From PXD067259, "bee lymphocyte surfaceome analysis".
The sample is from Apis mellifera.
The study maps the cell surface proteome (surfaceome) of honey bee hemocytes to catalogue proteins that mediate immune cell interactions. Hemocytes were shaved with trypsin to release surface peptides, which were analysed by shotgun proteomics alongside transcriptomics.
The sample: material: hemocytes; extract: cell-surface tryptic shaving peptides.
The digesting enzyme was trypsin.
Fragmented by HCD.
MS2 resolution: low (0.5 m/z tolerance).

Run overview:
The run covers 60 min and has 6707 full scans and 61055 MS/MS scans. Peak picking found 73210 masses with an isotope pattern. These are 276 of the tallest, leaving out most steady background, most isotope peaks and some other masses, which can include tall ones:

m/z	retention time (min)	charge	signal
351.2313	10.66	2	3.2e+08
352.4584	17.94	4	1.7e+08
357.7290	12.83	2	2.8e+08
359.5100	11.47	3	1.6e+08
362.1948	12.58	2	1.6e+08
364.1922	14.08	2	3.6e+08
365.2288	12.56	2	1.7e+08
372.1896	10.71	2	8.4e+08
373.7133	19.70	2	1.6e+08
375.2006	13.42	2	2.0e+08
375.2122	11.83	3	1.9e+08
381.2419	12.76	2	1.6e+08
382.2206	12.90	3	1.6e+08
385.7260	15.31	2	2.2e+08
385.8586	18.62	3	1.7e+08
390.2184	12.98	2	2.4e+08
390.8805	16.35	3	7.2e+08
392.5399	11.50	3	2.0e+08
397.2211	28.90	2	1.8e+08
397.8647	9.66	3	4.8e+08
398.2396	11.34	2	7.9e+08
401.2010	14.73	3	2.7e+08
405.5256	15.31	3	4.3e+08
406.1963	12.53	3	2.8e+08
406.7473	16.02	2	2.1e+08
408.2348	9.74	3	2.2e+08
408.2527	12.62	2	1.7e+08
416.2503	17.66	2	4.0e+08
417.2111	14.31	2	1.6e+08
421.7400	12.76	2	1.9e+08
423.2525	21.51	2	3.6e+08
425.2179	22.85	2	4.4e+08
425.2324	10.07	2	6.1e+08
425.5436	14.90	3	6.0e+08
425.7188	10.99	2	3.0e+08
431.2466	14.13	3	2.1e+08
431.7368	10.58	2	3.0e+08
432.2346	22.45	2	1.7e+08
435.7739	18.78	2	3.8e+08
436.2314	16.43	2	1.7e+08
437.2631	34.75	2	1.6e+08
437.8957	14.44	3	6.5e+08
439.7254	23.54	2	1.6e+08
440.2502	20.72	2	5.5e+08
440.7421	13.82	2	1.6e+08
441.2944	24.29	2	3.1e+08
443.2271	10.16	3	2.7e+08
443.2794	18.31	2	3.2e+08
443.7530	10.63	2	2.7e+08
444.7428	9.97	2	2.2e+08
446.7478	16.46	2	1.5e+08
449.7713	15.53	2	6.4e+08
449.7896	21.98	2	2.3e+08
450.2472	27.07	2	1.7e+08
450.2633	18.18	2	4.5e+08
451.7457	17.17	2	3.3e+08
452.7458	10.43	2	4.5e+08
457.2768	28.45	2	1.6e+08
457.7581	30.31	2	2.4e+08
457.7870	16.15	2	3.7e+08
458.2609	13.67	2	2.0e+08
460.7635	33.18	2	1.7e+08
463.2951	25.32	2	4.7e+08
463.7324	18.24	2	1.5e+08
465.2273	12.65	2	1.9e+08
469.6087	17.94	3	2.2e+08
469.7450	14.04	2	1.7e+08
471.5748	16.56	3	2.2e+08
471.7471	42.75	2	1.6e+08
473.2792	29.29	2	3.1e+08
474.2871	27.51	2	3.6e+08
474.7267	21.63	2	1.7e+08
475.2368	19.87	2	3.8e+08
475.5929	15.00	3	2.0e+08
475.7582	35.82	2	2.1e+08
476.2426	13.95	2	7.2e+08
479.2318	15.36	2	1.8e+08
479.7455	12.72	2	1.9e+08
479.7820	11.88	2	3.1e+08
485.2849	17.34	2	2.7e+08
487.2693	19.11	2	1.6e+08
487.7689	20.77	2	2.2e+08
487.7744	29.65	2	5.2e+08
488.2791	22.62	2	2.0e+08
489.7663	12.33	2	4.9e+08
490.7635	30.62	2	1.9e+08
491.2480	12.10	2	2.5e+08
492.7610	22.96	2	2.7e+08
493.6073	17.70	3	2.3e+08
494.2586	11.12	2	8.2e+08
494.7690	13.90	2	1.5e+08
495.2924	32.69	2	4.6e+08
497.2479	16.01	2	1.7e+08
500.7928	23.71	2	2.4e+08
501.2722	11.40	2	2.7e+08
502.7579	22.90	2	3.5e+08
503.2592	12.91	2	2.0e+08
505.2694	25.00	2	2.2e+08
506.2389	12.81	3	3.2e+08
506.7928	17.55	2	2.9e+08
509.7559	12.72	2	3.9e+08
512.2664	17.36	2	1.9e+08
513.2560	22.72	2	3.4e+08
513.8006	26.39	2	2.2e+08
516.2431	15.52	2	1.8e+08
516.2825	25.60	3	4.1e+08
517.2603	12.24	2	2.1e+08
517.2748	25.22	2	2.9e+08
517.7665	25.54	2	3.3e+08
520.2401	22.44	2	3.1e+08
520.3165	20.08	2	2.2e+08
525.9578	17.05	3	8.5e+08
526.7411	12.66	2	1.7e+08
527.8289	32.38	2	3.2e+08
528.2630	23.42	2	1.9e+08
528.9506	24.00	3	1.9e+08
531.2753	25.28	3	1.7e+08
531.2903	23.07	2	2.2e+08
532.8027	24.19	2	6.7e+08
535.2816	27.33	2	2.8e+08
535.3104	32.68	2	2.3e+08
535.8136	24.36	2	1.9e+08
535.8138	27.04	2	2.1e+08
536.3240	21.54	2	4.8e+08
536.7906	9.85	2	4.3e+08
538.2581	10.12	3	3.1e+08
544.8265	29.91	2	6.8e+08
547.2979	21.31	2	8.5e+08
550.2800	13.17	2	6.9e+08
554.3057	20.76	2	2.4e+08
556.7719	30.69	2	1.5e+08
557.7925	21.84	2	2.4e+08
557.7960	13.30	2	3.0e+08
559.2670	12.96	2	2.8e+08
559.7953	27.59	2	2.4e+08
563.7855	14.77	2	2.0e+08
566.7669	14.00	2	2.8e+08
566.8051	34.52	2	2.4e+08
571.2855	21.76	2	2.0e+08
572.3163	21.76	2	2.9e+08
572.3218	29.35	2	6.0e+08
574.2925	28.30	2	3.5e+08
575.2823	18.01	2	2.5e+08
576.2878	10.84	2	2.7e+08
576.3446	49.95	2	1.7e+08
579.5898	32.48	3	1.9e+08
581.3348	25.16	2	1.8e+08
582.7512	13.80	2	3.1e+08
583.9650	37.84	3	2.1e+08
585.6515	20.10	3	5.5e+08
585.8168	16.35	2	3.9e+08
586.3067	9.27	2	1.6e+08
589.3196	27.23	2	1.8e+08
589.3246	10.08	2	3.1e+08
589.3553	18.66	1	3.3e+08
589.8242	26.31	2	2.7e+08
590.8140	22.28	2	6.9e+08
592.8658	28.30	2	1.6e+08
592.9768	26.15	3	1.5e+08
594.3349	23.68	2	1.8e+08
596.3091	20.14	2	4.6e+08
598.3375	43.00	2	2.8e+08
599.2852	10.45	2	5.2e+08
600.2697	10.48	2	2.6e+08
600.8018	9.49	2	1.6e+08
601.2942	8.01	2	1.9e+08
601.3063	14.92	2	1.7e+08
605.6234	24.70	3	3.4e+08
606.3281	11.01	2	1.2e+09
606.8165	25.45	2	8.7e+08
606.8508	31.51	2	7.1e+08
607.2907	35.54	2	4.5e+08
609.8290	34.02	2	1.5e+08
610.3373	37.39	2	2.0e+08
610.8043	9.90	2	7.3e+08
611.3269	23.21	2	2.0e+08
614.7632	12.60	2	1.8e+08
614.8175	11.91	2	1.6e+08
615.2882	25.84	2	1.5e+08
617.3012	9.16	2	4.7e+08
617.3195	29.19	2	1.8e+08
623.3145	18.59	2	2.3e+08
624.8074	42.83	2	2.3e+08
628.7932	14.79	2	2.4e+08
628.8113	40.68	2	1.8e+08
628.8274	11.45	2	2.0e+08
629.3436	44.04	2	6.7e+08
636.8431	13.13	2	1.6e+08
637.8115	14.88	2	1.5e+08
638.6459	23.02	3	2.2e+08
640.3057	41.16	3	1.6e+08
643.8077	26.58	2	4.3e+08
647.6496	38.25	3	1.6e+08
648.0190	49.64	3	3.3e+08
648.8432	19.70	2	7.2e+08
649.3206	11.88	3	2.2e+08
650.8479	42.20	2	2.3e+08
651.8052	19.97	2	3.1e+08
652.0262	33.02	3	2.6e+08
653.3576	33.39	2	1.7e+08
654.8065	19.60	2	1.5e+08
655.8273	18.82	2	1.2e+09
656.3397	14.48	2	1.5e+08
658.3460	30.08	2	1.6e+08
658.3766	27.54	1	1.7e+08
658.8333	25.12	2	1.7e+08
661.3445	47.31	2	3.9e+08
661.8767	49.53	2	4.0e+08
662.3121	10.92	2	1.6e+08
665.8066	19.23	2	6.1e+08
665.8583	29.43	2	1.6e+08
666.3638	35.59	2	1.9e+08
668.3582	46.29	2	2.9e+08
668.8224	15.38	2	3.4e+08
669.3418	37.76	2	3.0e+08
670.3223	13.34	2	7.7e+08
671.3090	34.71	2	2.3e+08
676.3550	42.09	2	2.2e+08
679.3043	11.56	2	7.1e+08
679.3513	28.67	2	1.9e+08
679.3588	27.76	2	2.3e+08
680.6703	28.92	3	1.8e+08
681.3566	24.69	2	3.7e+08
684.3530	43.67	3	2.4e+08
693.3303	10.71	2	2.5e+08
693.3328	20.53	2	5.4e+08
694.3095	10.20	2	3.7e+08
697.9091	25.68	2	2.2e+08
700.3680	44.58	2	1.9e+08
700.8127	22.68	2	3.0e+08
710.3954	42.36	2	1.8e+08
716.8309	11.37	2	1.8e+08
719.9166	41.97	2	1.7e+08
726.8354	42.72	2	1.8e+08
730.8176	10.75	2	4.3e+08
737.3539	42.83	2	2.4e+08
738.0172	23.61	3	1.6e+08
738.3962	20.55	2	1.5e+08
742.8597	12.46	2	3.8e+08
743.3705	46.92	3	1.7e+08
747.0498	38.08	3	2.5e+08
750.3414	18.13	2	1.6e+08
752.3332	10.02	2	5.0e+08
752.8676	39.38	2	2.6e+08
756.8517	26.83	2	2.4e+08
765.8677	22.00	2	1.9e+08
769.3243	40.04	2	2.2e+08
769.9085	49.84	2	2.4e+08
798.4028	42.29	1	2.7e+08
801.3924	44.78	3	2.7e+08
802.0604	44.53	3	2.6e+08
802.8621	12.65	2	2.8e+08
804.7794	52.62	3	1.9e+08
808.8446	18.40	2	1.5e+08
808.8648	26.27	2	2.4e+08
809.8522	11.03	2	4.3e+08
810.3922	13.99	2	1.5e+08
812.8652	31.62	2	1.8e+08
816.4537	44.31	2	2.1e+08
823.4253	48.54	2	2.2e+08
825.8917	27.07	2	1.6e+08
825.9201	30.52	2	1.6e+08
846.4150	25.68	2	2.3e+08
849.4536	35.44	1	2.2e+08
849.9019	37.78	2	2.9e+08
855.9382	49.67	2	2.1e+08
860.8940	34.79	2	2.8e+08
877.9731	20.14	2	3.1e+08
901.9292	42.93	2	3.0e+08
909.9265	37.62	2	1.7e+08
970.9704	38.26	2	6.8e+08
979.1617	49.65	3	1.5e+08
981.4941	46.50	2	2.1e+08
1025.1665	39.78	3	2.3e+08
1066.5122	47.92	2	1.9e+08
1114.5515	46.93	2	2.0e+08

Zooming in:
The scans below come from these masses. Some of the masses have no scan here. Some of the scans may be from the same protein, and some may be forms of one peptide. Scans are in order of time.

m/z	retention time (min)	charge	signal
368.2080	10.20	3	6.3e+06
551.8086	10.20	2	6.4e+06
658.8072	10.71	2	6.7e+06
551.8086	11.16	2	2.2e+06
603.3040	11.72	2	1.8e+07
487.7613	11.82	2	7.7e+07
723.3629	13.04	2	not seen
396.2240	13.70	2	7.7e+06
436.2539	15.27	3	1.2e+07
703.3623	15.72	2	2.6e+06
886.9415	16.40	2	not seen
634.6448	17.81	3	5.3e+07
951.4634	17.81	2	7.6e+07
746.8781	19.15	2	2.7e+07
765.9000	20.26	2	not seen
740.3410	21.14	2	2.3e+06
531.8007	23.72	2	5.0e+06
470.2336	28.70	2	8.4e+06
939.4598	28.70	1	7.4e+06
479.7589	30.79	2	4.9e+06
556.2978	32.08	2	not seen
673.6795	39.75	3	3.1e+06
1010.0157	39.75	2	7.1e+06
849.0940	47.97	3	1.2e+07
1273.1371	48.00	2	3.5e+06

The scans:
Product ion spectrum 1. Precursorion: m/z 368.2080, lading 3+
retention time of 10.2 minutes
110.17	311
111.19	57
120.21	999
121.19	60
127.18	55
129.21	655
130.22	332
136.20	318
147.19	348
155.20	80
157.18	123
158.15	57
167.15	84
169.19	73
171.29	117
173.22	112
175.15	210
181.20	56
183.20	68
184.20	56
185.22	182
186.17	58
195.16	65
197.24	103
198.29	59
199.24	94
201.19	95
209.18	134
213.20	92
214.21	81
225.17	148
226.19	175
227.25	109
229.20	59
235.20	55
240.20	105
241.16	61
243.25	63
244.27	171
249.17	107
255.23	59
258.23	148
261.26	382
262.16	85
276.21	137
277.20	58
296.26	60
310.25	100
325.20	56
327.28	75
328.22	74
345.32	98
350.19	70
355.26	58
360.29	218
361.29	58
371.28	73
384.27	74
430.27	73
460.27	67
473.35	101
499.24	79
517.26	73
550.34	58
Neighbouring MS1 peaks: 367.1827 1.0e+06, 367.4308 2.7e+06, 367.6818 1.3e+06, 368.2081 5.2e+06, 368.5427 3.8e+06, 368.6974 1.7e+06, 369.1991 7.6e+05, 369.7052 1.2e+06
Ranked matches:
- KEGDSLIVNK, probability 0.99
Source protein: Apolipophorins (LOC408961, A0A7M7SQ18)
Peak labels: 147.19 -> y1, 261.26 -> y2, 360.29 -> y3, 473.35 -> y4, 258.23 -> b2, 430.27 -> b4, 517.26 -> b5, 129.21 -> y1-H2O, 243.25 -> y2-H2O, 240.20 -> b2-H2O, 499.24 -> b5-H2O, 361.29 -> y3 isotope

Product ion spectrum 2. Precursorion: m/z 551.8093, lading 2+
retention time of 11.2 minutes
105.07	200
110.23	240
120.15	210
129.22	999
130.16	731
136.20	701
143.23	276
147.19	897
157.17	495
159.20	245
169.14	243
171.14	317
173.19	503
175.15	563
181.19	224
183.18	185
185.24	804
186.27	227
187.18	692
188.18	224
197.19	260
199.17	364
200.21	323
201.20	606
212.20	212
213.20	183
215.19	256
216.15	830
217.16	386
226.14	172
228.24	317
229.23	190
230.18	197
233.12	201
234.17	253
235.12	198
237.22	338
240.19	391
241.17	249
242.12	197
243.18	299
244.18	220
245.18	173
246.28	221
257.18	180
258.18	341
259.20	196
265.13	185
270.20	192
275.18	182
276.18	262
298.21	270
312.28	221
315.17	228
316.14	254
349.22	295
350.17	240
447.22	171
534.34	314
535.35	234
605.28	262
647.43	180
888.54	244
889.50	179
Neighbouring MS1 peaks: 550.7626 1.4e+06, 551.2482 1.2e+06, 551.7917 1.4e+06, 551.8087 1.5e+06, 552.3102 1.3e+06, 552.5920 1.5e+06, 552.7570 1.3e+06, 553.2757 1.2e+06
Ranked matches:
- KEGDSLIVNK, probability 0.90
Source protein: Apolipophorins (LOC408961, A0A7M7SQ18)
Peak labels: 147.19 -> y1, 258.18 -> b2, 315.17 -> b3, 129.22 -> y1-H2O, 243.18 -> y2-H2O, 240.19 -> b2-H2O, 298.21 -> b3-NH3, 230.18 -> a2

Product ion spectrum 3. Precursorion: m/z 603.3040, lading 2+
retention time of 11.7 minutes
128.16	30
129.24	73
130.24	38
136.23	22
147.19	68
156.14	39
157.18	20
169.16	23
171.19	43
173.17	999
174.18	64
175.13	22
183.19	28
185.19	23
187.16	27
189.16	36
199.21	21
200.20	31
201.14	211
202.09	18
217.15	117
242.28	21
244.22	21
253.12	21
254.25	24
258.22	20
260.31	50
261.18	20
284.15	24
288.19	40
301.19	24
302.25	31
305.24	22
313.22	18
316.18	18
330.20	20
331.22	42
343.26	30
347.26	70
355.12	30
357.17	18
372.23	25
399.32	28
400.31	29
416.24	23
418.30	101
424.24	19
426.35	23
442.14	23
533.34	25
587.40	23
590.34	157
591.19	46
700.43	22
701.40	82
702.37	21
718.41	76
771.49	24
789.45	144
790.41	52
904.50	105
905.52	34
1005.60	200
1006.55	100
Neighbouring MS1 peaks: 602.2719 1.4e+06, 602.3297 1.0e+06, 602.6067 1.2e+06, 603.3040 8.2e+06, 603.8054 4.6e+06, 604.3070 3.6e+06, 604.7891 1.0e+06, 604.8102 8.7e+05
Ranked matches:
- SITDAQGDASLK, probability 0.99
Source protein: Apolipophorins (LOC408961, A0A7M7SQ18)
Peak labels: 147.19 -> y1, 260.31 -> y2, 347.26 -> y3, 418.30 -> y4, 533.34 -> y5, 590.34 -> y6, 718.41 -> y7, 789.45 -> y8, 904.50 -> y9, 1005.60 -> y10, 201.14 -> b2, 302.25 -> b3, 242.28 -> y2-H2O, 330.20 -> y3-NH3, 400.31 -> y4-H2O, 700.43 -> y7-H2O, 701.40 -> y7-NH3, 183.19 -> b2-H2O, 284.15 -> b3-H2O, 399.32 -> b4-H2O, 173.17 -> a2, 591.19 -> y6 isotope, 702.37 -> y7-NH3 isotope, 790.41 -> y8 isotope, 905.52 -> y9 isotope, 1006.55 -> y10 isotope

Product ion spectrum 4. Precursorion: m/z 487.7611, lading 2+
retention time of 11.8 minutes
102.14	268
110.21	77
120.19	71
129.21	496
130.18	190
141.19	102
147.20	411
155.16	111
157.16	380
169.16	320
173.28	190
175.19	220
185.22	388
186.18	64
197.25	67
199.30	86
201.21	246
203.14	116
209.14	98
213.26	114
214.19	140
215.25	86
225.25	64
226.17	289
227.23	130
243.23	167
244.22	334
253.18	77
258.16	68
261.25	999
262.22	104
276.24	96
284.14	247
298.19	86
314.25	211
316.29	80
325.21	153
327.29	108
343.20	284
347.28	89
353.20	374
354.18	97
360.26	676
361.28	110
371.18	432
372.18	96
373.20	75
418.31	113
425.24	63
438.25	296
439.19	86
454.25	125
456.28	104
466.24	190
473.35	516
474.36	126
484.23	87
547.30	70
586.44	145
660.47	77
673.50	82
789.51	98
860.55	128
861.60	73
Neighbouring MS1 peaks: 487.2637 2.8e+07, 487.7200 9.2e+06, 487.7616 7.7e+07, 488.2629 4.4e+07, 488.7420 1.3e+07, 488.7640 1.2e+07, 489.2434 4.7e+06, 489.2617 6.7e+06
Against scan 1, the neutral mass is about 128.09 Da lighter. Shared peaks include that scan's y1, y2, y3 and y4.
Ranked matches:
- EGDSLIVNK, probability 0.99
Source protein: Apolipophorins (LOC408961, A0A7M7SQ18)
Peak labels: 147.20 -> y1, 261.25 -> y2, 360.26 -> y3, 473.35 -> y4, 586.44 -> y5, 673.50 -> y6, 129.21 -> y1-H2O, 243.23 -> y2-H2O, 244.22 -> y2-NH3, 343.20 -> y3-NH3, 456.28 -> y4-NH3, 169.16 -> b2-H2O, 284.14 -> b3-H2O, 371.18 -> b4-H2O, 484.23 -> b5-H2O, 102.14 -> a1, 361.28 -> y3 isotope, 372.18 -> b4-H2O isotope, 474.36 -> y4 isotope

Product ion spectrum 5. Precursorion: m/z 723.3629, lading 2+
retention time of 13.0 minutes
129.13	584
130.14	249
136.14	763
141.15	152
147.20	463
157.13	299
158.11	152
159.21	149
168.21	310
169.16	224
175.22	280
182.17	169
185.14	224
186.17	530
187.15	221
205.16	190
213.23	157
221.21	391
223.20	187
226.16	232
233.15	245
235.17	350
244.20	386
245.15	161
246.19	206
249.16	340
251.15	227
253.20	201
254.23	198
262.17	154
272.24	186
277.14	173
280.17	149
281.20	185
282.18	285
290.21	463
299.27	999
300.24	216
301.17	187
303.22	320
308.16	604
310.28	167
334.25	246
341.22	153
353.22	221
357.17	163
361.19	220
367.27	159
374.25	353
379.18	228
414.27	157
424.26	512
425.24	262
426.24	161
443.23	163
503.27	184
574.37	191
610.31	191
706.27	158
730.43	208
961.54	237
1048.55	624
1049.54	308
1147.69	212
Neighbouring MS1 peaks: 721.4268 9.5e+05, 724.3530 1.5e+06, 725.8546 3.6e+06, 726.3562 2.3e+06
Ranked matches:
- QGLVSGNTDAEAGVK, probability 0.99
Source protein: Apolipophorins (LOC408961, A0A7M7SQ18)
Peak labels: 147.20 -> y1, 246.19 -> y2, 303.22 -> y3, 374.25 -> y4, 503.27 -> y5, 574.37 -> y6, 961.54 -> y10, 1048.55 -> y11, 1147.69 -> y12, 186.17 -> b2, 299.27 -> b3, 129.13 -> y1-H2O, 168.21 -> b2-H2O, 281.20 -> b3-H2O, 282.18 -> b3-NH3, 1049.54 -> y11 isotope

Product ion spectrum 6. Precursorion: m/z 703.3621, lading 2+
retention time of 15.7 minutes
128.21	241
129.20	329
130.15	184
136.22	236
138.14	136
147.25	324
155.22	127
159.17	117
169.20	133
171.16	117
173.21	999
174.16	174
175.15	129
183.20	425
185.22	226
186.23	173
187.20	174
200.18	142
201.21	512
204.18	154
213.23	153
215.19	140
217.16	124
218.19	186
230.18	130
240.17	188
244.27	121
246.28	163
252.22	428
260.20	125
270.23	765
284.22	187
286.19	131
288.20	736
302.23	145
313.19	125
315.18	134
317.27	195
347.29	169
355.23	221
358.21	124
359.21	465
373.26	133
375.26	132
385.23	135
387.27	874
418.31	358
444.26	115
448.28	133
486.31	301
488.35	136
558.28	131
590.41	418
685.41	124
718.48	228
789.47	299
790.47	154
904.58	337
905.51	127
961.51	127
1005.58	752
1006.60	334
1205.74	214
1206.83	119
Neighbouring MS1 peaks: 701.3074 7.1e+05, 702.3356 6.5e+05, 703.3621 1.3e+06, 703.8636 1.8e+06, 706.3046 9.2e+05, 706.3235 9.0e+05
Against scan 3, the neutral mass is about 200.12 Da heavier. Shared peaks include scan 3's y1, y3, y4, y6, y7, y8, y9 and y10.
Ranked matches:
- VTSITDAQGDASLK, probability 0.99
Source protein: Apolipophorins (LOC408961, A0A7M7SQ18)
Peak labels: 147.25 -> y1, 347.29 -> y3, 418.31 -> y4, 590.41 -> y6, 718.48 -> y7, 789.47 -> y8, 904.58 -> y9, 1005.58 -> y10, 1205.74 -> y12, 201.21 -> b2, 288.20 -> b3, 129.20 -> y1-H2O, 183.20 -> b2-H2O, 270.23 -> b3-H2O, 173.21 -> a2, 373.26 -> a4, 260.20 -> a3 or y2, 790.47 -> y8 isotope, 905.51 -> y9 isotope, 1006.60 -> y10 isotope, 1206.83 -> y12 isotope

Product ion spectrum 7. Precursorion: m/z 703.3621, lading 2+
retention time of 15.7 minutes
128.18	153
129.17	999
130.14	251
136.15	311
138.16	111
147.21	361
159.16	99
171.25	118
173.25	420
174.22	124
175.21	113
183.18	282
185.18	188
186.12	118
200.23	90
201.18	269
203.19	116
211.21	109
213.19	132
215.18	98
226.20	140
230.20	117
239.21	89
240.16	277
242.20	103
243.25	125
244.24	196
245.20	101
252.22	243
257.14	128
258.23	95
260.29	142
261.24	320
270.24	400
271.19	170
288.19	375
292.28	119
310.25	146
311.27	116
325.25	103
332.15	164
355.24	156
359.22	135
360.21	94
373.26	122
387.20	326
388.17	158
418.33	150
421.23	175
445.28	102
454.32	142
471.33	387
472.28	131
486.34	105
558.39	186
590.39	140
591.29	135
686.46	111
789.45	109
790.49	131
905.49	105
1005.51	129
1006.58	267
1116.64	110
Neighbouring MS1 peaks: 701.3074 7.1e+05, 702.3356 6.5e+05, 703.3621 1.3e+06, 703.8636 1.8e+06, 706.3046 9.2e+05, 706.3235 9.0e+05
The same precursor as scan 6 and at about the same time. The peaks in common include scan 6's b2, b3, y1, y4, y6, y8 and y10.
Ranked matches:
- VTSITDAQGDASLK, probability 0.99
Source protein: Apolipophorins (LOC408961, A0A7M7SQ18)
Peak labels: 147.21 -> y1, 418.33 -> y4, 590.39 -> y6, 789.45 -> y8, 1005.51 -> y10, 201.18 -> b2, 288.19 -> b3, 129.17 -> y1-H2O, 242.20 -> y2-H2O, 243.25 -> y2-NH3, 183.18 -> b2-H2O, 270.24 -> b3-H2O, 173.25 -> a2, 373.26 -> a4, 260.29 -> y2 or a3

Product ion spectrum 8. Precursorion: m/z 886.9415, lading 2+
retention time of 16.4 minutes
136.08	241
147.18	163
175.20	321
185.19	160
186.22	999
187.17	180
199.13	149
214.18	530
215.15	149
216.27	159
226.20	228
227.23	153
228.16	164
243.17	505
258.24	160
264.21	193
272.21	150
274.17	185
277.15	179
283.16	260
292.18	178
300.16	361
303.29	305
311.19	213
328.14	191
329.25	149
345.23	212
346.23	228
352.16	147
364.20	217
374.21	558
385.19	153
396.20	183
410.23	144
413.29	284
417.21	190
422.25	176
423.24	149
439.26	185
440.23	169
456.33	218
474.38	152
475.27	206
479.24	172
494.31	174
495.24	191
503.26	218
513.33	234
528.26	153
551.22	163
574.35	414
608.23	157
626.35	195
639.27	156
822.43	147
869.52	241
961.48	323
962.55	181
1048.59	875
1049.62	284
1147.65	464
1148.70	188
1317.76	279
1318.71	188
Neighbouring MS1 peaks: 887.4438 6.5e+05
Compared with scan 5, the neutral mass is about 327.16 Da heavier. The peaks in common include that scan's y1, y3, y4, y5, y6, y10, y11 and y12. Moved by the same mass: that scan's b2 to 513.33 (b5 here), b3 to 626.35 (b6 here).
Ranked matches:
- NVNQGLVSGNTDAEAGVK, probability 0.99
Source protein: Apolipophorins (LOC408961, A0A7M7SQ18)
Peak labels: 147.18 -> y1, 303.29 -> y3, 374.21 -> y4, 503.26 -> y5, 574.35 -> y6, 961.48 -> y10, 1048.59 -> y11, 1147.65 -> y12, 1317.76 -> y14, 214.18 -> b2, 328.14 -> b3, 456.33 -> b4, 513.33 -> b5, 626.35 -> b6, 869.52 -> b9, 228.16 -> y2-H2O, 311.19 -> b3-NH3, 439.26 -> b4-NH3, 495.24 -> b5-H2O, 186.22 -> a2, 300.16 -> a3, 962.55 -> y10 isotope, 1049.62 -> y11 isotope, 1148.70 -> y12 isotope, 1318.71 -> y14 isotope

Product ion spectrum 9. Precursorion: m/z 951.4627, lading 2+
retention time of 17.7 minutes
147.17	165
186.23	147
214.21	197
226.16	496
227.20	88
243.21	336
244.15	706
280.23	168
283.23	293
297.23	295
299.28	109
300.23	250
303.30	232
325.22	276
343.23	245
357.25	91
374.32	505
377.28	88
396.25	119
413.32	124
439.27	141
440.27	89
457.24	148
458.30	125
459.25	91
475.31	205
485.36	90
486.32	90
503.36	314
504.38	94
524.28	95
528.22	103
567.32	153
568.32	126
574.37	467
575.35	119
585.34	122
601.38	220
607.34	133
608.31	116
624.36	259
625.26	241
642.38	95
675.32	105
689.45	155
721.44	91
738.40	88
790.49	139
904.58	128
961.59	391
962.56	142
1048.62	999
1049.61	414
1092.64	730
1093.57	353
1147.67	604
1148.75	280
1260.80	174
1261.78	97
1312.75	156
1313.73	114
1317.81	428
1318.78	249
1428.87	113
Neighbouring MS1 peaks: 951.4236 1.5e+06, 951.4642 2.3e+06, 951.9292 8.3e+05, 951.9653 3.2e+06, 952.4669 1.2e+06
Relative to scan 8, the neutral mass is about 129.04 Da heavier. Recurring here: that scan's y3, y4, y5, y6, y10, y11, y12 and y14. Shifted by that mass: scan 8's b2 to 343.23 (b3 here), b3 to 457.24 (b4 here), b4 to 585.34 (b5 here), b5 to 642.38 (b6 here).
Ranked matches:
- ENVNQGLVSGNTDAEAGVK, probability 0.99
Source protein: Apolipophorins (LOC408961, A0A7M7SQ18)
Peak labels: 147.17 -> y1, 303.30 -> y3, 374.32 -> y4, 503.36 -> y5, 574.37 -> y6, 689.45 -> y7, 790.49 -> y8, 904.58 -> y9, 961.59 -> y10, 1048.62 -> y11, 1147.67 -> y12, 1260.80 -> y13, 1317.81 -> y14, 244.15 -> b2, 343.23 -> b3, 457.24 -> b4, 585.34 -> b5, 642.38 -> b6, 357.25 -> y4-NH3, 485.36 -> y5-H2O, 486.32 -> y5-NH3, 226.16 -> b2-H2O, 325.22 -> b3-H2O, 439.27 -> b4-H2O, 567.32 -> b5-H2O, 624.36 -> b6-H2O, 738.40 -> b7-NH3, 504.38 -> y5 isotope, 575.35 -> y6 isotope, 962.56 -> y10 isotope, 1049.61 -> y11 isotope, 1148.75 -> y12 isotope, 1261.78 -> y13 isotope, 1318.78 -> y14 isotope

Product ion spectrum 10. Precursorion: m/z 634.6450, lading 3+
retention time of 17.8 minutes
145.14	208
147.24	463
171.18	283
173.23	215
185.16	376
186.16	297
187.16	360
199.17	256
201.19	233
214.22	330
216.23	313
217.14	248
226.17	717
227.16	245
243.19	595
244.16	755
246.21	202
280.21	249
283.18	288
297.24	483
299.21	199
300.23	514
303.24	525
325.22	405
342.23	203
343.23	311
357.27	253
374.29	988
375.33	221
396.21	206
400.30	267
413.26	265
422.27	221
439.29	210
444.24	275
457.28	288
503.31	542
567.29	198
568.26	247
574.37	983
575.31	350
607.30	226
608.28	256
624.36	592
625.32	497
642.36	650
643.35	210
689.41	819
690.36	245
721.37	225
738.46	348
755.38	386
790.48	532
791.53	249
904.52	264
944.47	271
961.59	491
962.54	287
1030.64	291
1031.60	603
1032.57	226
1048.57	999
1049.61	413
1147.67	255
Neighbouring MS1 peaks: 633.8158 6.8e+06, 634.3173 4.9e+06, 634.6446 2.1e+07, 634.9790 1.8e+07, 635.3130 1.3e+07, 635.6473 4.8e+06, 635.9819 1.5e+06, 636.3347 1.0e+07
The same neutral mass as scan 9, in a different charge state and at about the same time. The peaks in common include scan 9's y5, y6, y7, y8, y9, y10, y11 and y12.
Ranked matches:
- ENVNQGLVSGNTDAEAGVK, probability 0.99
Source protein: Apolipophorins (LOC408961, A0A7M7SQ18)
Peak labels: 147.24 -> y1, 246.21 -> y2, 303.24 -> y3, 374.29 -> y4, 503.31 -> y5, 574.37 -> y6, 689.41 -> y7, 790.48 -> y8, 904.52 -> y9, 961.59 -> y10, 1048.57 -> y11, 1147.67 -> y12, 244.16 -> b2, 343.23 -> b3, 457.28 -> b4, 642.36 -> b6, 755.38 -> b7, 607.30 -> b12^2+, 357.27 -> y4-NH3, 944.47 -> y10-NH3, 226.17 -> b2-H2O, 325.22 -> b3-H2O, 439.29 -> b4-H2O, 567.29 -> b5-H2O, 568.26 -> b5-NH3, 624.36 -> b6-H2O, 216.23 -> a2, 375.33 -> y4 isotope, 575.31 -> y6 isotope, 643.35 -> b6 isotope, 690.36 -> y7 isotope, 791.53 -> y8 isotope, 962.54 -> y10 isotope, 1049.61 -> y11 isotope

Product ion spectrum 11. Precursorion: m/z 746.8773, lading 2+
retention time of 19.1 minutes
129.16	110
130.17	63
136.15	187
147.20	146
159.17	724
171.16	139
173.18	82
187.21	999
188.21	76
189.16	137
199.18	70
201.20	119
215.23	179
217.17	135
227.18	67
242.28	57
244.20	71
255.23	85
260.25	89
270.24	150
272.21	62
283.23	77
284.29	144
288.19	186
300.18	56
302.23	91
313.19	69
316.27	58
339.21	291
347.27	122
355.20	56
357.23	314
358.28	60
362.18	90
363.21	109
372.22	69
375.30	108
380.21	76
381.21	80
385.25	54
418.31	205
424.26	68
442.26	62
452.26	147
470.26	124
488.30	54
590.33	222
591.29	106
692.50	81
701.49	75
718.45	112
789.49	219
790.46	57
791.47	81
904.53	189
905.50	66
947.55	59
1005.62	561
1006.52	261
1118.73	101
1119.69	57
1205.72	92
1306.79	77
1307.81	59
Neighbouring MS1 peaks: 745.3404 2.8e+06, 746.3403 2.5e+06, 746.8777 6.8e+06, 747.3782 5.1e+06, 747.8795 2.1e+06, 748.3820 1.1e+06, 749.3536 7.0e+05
Relative to scan 6, this peptide measures about 87.03 Da heavier. The peaks in common include scan 6's y3, y4, y6, y7, y8, y9, y10 and y12. Shifted by that mass: scan 6's b2 to 288.19 (b3 here), b3 to 375.30 (b4 here).
Ranked matches:
- SVTSITDAQGDASLK, probability 0.99
Source protein: Apolipophorins (LOC408961, A0A7M7SQ18)
Peak labels: 147.20 -> y1, 347.27 -> y3, 418.31 -> y4, 590.33 -> y6, 718.45 -> y7, 789.49 -> y8, 904.53 -> y9, 1005.62 -> y10, 1118.73 -> y11, 1205.72 -> y12, 1306.79 -> y13, 187.21 -> b2, 288.19 -> b3, 375.30 -> b4, 488.30 -> b5, 129.16 -> y1-H2O, 242.28 -> y2-H2O, 701.49 -> y7-NH3, 270.24 -> b3-H2O, 357.23 -> b4-H2O, 470.26 -> b5-H2O, 159.17 -> a2, 260.25 -> y2 or a3, 358.28 -> b4-H2O isotope, 591.29 -> y6 isotope, 790.46 -> y8 isotope, 905.50 -> y9 isotope, 1006.52 -> y10 isotope, 1119.69 -> y11 isotope, 1307.81 -> y13 isotope

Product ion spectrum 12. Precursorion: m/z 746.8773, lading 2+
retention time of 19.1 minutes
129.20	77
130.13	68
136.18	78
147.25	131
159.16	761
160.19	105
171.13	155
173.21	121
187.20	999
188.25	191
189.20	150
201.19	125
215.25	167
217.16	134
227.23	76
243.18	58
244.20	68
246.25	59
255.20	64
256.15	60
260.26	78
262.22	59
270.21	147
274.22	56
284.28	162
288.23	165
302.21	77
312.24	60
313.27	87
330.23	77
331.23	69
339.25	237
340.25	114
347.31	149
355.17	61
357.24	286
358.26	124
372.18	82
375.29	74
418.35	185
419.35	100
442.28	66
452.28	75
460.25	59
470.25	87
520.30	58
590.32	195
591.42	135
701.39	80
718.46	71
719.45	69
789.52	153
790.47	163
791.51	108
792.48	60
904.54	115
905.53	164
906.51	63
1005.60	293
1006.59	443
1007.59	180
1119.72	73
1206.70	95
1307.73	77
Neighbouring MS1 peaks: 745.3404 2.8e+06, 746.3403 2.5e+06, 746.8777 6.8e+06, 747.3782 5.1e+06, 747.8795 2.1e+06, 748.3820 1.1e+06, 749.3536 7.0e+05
The same precursor as scan 11 and at about the same time. Recurring here: scan 11's y1, y3, y4, y6, y7, y8, y9 and y10.
Ranked matches:
- SVTSITDAQGDASLK, probability 0.99
Source protein: Apolipophorins (LOC408961, A0A7M7SQ18)
Peak labels: 147.25 -> y1, 347.31 -> y3, 418.35 -> y4, 590.32 -> y6, 718.46 -> y7, 789.52 -> y8, 904.54 -> y9, 1005.60 -> y10, 187.20 -> b2, 288.23 -> b3, 375.29 -> b4, 129.20 -> y1-H2O, 243.18 -> y2-NH3, 330.23 -> y3-NH3, 701.39 -> y7-NH3, 270.21 -> b3-H2O, 357.24 -> b4-H2O, 470.25 -> b5-H2O, 159.16 -> a2, 460.25 -> a5

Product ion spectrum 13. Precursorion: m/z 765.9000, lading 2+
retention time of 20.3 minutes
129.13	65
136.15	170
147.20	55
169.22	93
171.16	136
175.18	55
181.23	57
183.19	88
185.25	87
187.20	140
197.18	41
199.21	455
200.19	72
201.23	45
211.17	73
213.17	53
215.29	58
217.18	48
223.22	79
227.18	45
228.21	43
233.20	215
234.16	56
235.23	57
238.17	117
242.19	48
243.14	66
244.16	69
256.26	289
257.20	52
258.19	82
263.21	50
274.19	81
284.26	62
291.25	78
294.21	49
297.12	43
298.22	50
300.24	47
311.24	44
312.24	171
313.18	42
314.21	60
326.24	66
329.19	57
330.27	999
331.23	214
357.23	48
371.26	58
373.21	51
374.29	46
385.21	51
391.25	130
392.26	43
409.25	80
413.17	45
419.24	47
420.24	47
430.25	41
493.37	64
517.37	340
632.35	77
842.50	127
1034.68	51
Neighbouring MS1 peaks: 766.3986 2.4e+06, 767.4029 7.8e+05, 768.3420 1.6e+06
Ranked matches: unidentified

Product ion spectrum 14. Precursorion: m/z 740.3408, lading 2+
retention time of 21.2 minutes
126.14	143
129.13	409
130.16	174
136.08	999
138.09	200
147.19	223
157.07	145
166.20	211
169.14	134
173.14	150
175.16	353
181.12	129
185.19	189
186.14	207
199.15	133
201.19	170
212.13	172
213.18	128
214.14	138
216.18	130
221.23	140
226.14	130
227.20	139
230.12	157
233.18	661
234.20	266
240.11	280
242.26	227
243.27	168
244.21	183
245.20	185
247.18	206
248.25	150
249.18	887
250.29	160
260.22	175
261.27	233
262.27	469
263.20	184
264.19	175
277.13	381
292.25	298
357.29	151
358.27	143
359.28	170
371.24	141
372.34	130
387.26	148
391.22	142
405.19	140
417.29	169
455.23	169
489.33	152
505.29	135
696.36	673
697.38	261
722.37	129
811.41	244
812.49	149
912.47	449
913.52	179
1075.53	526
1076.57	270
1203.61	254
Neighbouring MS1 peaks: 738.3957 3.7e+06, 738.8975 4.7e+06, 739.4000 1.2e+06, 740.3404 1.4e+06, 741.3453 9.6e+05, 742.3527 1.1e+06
Ranked matches:
- LYQYTDGTFESR, probability 0.99
Source protein: small monomeric GTPase (411260, A0A7M7R6V5)
Peak labels: 175.16 -> y1, 262.27 -> y2, 391.22 -> y3, 696.36 -> y6, 811.41 -> y7, 912.47 -> y8, 1075.53 -> y9, 1203.61 -> y10, 277.13 -> b2, 405.19 -> b3, 157.07 -> y1-H2O, 244.21 -> y2-H2O, 245.20 -> y2-NH3, 387.26 -> b3-H2O, 249.18 -> a2, 136.08 -> imm Y, 697.38 -> y6 isotope, 812.49 -> y7 isotope, 913.52 -> y8 isotope, 1076.57 -> y9 isotope

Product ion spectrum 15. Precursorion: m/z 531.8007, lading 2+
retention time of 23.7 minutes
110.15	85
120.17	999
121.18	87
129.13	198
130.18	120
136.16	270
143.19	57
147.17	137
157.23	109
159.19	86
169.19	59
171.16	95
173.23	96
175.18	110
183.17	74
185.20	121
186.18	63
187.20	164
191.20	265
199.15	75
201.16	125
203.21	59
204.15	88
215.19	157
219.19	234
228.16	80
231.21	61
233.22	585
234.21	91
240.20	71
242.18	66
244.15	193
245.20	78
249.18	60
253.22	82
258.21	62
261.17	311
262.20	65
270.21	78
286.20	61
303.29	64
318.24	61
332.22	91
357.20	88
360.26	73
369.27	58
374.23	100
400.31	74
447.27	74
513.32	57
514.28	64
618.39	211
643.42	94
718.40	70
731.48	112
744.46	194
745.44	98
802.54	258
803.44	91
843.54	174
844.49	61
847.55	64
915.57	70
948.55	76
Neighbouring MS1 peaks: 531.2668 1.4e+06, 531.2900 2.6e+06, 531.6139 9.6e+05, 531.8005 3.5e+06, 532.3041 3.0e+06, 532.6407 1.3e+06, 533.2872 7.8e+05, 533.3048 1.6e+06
Ranked matches:
- FLALGNSGVGK, probability 0.99
Source protein: small monomeric GTPase (411260, A0A7M7R6V5)
Peak labels: 147.17 -> y1, 204.15 -> y2, 303.29 -> y3, 360.26 -> y4, 447.27 -> y5, 618.39 -> y7, 731.48 -> y8, 802.54 -> y9, 915.57 -> y10, 261.17 -> b2, 332.22 -> b3, 129.13 -> y1-H2O, 187.20 -> y2-NH3, 286.20 -> y3-NH3, 233.22 -> a2, 803.44 -> y9 isotope

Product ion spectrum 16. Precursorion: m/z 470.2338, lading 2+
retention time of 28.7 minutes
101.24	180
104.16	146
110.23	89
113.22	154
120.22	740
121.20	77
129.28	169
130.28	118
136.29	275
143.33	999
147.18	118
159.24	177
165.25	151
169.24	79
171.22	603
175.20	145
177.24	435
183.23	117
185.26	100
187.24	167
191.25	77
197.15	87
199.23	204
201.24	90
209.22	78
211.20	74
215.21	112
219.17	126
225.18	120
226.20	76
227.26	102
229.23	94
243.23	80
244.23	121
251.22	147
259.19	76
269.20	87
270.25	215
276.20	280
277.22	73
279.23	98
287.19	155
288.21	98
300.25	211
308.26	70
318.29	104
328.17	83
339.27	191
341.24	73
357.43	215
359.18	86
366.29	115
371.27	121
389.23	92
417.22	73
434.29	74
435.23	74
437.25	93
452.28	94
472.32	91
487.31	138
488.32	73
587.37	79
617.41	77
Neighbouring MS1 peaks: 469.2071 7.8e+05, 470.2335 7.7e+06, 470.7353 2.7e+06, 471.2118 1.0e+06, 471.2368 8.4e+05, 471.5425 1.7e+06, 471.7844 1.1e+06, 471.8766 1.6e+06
Ranked matches:
- AVVSMFQSA, probability 0.98
Source protein: Apolipophorins (LOC408961, A0A7M7SQ18)
Peak labels: 177.24 -> y2, 452.28 -> y4, 171.22 -> b2, 270.25 -> b3, 357.43 -> b4, 434.29 -> y4-H2O, 435.23 -> y4-NH3, 339.27 -> b4-H2O, 617.41 -> b6-H2O, 143.33 -> a2, 104.16 -> imm M, 120.22 -> imm F

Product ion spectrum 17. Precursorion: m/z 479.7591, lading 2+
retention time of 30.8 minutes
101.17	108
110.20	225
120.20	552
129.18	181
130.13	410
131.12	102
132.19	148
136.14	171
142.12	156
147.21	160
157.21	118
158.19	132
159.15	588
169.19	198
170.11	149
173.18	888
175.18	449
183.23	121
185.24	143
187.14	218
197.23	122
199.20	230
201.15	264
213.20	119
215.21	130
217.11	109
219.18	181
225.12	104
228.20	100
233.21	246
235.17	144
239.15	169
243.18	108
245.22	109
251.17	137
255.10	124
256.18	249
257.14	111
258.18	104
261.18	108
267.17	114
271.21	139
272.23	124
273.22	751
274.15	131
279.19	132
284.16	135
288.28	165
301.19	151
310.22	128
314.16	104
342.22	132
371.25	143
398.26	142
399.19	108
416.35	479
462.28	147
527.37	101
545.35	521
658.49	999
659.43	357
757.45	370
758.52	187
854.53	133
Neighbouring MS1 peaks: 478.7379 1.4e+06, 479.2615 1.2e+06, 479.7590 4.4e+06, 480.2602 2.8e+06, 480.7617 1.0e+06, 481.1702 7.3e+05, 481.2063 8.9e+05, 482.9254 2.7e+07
Ranked matches:
- NWLEQLR, probability 0.99
Source protein: small monomeric GTPase (411260, A0A7M7R6V5)
Peak labels: 175.18 -> y1, 288.28 -> y2, 416.35 -> y3, 545.35 -> y4, 658.49 -> y5, 301.19 -> b2, 157.21 -> y1-H2O, 158.19 -> y1-NH3, 271.21 -> y2-NH3, 398.26 -> y3-H2O, 527.37 -> y4-H2O, 284.16 -> b2-NH3, 273.22 -> a2, 159.15 -> imm W, 659.43 -> y5 isotope

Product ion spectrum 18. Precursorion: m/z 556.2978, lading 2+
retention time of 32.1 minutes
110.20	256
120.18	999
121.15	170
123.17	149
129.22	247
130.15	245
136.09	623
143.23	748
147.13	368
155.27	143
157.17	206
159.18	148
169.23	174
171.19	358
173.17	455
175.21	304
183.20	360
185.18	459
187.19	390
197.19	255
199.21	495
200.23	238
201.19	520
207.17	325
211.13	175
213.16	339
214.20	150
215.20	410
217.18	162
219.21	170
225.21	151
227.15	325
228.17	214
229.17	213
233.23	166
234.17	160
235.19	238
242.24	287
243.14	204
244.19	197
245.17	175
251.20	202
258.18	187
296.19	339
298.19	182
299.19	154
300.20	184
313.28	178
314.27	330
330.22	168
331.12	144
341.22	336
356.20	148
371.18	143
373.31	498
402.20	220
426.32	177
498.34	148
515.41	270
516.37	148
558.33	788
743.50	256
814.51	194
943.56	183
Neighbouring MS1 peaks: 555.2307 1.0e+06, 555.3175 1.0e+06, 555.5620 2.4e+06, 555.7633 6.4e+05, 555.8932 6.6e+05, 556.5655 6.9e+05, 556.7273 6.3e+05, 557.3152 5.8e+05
Ranked matches: not identified

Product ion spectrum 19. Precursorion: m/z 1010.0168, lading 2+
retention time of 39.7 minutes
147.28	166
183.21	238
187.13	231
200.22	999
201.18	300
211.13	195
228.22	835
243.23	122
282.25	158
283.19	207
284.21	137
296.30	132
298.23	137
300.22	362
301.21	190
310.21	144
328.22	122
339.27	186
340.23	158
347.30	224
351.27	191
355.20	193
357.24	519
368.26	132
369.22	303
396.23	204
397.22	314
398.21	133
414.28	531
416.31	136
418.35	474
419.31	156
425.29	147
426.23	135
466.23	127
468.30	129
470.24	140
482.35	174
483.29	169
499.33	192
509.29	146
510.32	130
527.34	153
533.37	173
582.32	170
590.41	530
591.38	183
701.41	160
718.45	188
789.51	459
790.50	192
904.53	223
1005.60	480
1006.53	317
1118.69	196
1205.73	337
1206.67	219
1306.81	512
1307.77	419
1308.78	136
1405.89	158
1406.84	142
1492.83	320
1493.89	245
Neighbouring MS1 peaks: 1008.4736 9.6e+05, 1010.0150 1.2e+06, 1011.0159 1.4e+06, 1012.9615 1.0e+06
Compared with scan 11, this peptide measures about 526.28 Da heavier. Recurring here: scan 11's y6, y7, y8, y9, y10, y11, y12 and y13.
Ranked matches:
- NLEGLSVTSITDAQGDASLK, probability 0.99
Source protein: Apolipophorins (LOC408961, A0A7M7SQ18)
Peak labels: 147.28 -> y1, 347.30 -> y3, 418.35 -> y4, 533.37 -> y5, 590.41 -> y6, 718.45 -> y7, 789.51 -> y8, 904.53 -> y9, 1005.60 -> y10, 1118.69 -> y11, 1205.73 -> y12, 1306.81 -> y13, 1405.89 -> y14, 1492.83 -> y15, 228.22 -> b2, 357.24 -> b3, 414.28 -> b4, 527.34 -> b5, 243.23 -> y2-NH3, 701.41 -> y7-NH3, 211.13 -> b2-NH3, 339.27 -> b3-H2O, 396.23 -> b4-H2O, 397.22 -> b4-NH3, 509.29 -> b5-H2O, 200.22 -> a2, 499.33 -> a5, 419.31 -> y4 isotope, 591.38 -> y6 isotope, 790.50 -> y8 isotope, 1006.53 -> y10 isotope, 1206.67 -> y12 isotope, 1307.77 -> y13 isotope, 1406.84 -> y14 isotope, 1493.89 -> y15 isotope

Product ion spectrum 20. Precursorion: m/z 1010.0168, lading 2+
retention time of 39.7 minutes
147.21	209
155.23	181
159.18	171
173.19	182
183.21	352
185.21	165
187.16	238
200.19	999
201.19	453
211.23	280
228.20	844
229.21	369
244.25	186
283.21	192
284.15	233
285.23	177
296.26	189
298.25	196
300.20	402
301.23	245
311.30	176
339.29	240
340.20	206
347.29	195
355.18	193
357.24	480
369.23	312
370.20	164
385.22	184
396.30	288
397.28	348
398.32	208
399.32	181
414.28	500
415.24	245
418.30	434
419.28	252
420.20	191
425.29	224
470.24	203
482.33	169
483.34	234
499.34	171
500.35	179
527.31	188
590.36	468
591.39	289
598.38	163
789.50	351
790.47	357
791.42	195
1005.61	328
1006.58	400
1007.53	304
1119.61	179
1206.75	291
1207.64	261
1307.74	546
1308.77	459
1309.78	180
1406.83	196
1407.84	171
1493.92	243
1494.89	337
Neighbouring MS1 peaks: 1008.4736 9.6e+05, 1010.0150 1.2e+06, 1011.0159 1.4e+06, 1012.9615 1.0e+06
The same precursor as scan 19 and at about the same time. The peaks in common include scan 19's b4, b5, y1, y3, y4, y6, y8 and y10.
Ranked matches:
- NLEGLSVTSITDAQGDASLK, probability 0.99
Source protein: Apolipophorins (LOC408961, A0A7M7SQ18)
Peak labels: 147.21 -> y1, 347.29 -> y3, 418.30 -> y4, 590.36 -> y6, 789.50 -> y8, 1005.61 -> y10, 228.20 -> b2, 357.24 -> b3, 414.28 -> b4, 527.31 -> b5, 211.23 -> b2-NH3, 339.29 -> b3-H2O, 396.30 -> b4-H2O, 397.28 -> b4-NH3, 200.19 -> a2, 499.34 -> a5

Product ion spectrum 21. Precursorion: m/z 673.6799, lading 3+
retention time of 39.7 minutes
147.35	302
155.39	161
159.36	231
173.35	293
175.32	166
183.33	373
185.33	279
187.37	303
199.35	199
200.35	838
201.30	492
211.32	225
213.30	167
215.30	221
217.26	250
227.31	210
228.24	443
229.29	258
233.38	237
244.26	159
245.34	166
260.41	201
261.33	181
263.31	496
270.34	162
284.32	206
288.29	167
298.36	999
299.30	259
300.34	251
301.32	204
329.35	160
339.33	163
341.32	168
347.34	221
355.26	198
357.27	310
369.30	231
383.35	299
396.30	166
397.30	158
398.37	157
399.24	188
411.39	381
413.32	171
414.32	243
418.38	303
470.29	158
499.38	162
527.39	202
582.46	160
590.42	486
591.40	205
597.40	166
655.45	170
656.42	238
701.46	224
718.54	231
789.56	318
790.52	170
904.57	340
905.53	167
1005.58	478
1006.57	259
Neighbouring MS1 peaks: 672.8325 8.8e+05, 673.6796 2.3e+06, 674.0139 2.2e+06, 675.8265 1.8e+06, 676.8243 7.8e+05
The same neutral mass as scan 19, in a different charge state and at about the same time. The peaks in common include that scan's y1, y3, y4, y6, y7, y8, y9 and y10.
Ranked matches:
- NLEGLSVTSITDAQGDASLK, probability 0.99
Source protein: Apolipophorins (LOC408961, A0A7M7SQ18)
Peak labels: 147.35 -> y1, 260.41 -> y2, 347.34 -> y3, 418.38 -> y4, 590.42 -> y6, 718.54 -> y7, 789.56 -> y8, 904.57 -> y9, 1005.58 -> y10, 228.24 -> b2, 357.27 -> b3, 414.32 -> b4, 527.39 -> b5, 701.46 -> y7-NH3, 396.30 -> b4-H2O, 597.40 -> b6-NH3, 200.35 -> a2, 329.35 -> y3-H2O or a3, 591.40 -> y6 isotope, 790.52 -> y8 isotope, 905.53 -> y9 isotope, 1006.57 -> y10 isotope

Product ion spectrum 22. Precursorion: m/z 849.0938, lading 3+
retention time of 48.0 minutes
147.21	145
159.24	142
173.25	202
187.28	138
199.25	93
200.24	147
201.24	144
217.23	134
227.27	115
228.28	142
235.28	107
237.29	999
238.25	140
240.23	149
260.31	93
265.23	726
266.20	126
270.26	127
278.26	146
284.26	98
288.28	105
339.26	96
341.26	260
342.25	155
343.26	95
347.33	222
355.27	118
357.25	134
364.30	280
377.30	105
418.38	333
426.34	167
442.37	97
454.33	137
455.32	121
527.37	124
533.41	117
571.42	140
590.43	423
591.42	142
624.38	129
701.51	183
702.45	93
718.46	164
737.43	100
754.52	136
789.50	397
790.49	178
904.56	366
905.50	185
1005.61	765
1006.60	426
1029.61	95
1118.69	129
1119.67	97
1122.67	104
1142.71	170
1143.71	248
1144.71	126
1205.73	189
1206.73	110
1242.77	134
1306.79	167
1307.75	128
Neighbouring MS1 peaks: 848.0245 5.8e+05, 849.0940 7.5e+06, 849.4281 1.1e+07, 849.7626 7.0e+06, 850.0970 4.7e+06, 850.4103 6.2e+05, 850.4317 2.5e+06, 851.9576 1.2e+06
Relative to scan 19, the neutral mass is about 526.24 Da heavier. Recurring here: that scan's y6, y7, y8, y9, y10, y11, y12 and y13. Moved by the same mass: scan 19's b2 to 754.52 (b6 here).
Ranked matches:
- TYVYNLEGLSVTSITDAQGDASLK, probability 0.99
Source protein: Apolipophorins (LOC408961, A0A7M7SQ18)
Peak labels: 147.21 -> y1, 260.31 -> y2, 347.33 -> y3, 418.38 -> y4, 533.41 -> y5, 590.43 -> y6, 718.46 -> y7, 789.50 -> y8, 904.56 -> y9, 1005.61 -> y10, 1118.69 -> y11, 1205.73 -> y12, 1306.79 -> y13, 265.23 -> b2, 364.30 -> b3, 527.37 -> b4, 754.52 -> b6, 1143.71 -> b22^2+, 624.38 -> b5-NH3, 737.43 -> b6-NH3, 1122.67 -> b10-H2O, 237.29 -> a2, 591.42 -> y6 isotope, 790.49 -> y8 isotope, 905.50 -> y9 isotope, 1006.60 -> y10 isotope, 1119.67 -> y11 isotope, 1206.73 -> y12 isotope, 1307.75 -> y13 isotope

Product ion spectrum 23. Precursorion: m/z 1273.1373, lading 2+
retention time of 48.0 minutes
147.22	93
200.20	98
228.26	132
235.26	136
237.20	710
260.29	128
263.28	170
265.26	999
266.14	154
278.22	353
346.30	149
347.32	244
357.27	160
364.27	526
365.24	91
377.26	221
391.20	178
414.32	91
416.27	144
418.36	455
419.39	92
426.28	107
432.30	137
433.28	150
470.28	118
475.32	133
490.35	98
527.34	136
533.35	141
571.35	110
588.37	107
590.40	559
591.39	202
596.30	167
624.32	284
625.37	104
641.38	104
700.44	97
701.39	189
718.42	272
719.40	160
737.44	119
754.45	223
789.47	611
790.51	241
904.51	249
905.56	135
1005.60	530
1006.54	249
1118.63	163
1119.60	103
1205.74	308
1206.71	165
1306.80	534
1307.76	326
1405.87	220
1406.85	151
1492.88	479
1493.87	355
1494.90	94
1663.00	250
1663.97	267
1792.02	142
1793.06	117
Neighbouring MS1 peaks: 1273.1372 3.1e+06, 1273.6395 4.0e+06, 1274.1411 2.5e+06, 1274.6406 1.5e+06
Same neutral mass as scan 22, in a different charge state and at about the same time. Recurring here: that scan's y6, y7, y8, y9, y10, y11, y12 and y13.
Ranked matches:
- TYVYNLEGLSVTSITDAQGDASLK, probability 0.99
Source protein: Apolipophorins (LOC408961, A0A7M7SQ18)
Peak labels: 147.22 -> y1, 260.29 -> y2, 347.32 -> y3, 418.36 -> y4, 533.35 -> y5, 590.40 -> y6, 718.42 -> y7, 789.47 -> y8, 904.51 -> y9, 1005.60 -> y10, 1118.63 -> y11, 1205.74 -> y12, 1306.80 -> y13, 1405.87 -> y14, 1492.88 -> y15, 1663.00 -> y17, 1792.02 -> y18, 265.26 -> b2, 364.27 -> b3, 527.34 -> b4, 641.38 -> b5, 754.45 -> b6, 700.44 -> y7-H2O, 701.39 -> y7-NH3, 346.30 -> b3-H2O, 624.32 -> b5-NH3, 737.44 -> b6-NH3, 237.20 -> a2, 365.24 -> b3 isotope, 419.39 -> y4 isotope, 591.39 -> y6 isotope, 625.37 -> b5-NH3 isotope, 719.40 -> y7 isotope, 790.51 -> y8 isotope, 905.56 -> y9 isotope, 1006.54 -> y10 isotope, 1119.60 -> y11 isotope, 1206.71 -> y12 isotope, 1307.76 -> y13 isotope, 1406.85 -> y14 isotope, 1493.87 -> y15 isotope, 1663.97 -> y17 isotope, 1793.06 -> y18 isotope

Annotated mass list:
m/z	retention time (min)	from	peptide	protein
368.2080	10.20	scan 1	KEGDSLIVNK	Apolipophorins (A0A7M7SQ18)
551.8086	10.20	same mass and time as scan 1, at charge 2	KEGDSLIVNK	Apolipophorins (A0A7M7SQ18)
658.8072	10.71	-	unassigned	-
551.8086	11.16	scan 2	KEGDSLIVNK	Apolipophorins (A0A7M7SQ18)
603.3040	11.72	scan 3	SITDAQGDASLK	Apolipophorins (A0A7M7SQ18)
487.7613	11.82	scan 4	EGDSLIVNK	Apolipophorins (A0A7M7SQ18)
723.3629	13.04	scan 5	QGLVSGNTDAEAGVK	Apolipophorins (A0A7M7SQ18)
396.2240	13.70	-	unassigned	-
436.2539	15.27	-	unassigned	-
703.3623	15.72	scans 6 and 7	VTSITDAQGDASLK	Apolipophorins (A0A7M7SQ18)
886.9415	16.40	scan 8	NVNQGLVSGNTDAEAGVK	Apolipophorins (A0A7M7SQ18)
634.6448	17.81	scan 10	ENVNQGLVSGNTDAEAGVK	Apolipophorins (A0A7M7SQ18)
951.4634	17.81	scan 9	ENVNQGLVSGNTDAEAGVK	Apolipophorins (A0A7M7SQ18)
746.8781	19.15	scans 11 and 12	SVTSITDAQGDASLK	Apolipophorins (A0A7M7SQ18)
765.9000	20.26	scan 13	unassigned	-
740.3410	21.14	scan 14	LYQYTDGTFESR	small monomeric GTPase (A0A7M7R6V5)
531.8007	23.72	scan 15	FLALGNSGVGK	small monomeric GTPase (A0A7M7R6V5)
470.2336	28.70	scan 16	AVVSMFQSA	Apolipophorins (A0A7M7SQ18)
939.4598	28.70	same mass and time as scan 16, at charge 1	AVVSMFQSA	Apolipophorins (A0A7M7SQ18)
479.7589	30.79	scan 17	NWLEQLR	small monomeric GTPase (A0A7M7R6V5)
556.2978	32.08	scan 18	unassigned	-
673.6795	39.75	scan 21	NLEGLSVTSITDAQGDASLK	Apolipophorins (A0A7M7SQ18)
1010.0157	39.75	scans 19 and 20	NLEGLSVTSITDAQGDASLK	Apolipophorins (A0A7M7SQ18)
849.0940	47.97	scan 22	TYVYNLEGLSVTSITDAQGDASLK	Apolipophorins (A0A7M7SQ18)
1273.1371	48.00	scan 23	TYVYNLEGLSVTSITDAQGDASLK	Apolipophorins (A0A7M7SQ18)

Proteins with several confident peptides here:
- Scans 1, 2, 3, 4, 5, 6, 7, 8, 9, 10, 11, 12, 16, 19, 20, 21, 22 and 23: 11 peptides of Apolipophorins (LOC408961, A0A7M7SQ18). These scans cover residues 48-71, 139-147, 174-183 and 194-212 of its 3382 residues.
- Scans 14, 15 and 17: 3 peptides of small monomeric GTPase (411260, A0A7M7R6V5). These scans cover residues 9-19, 23-34 and 104-110 of its 208 residues.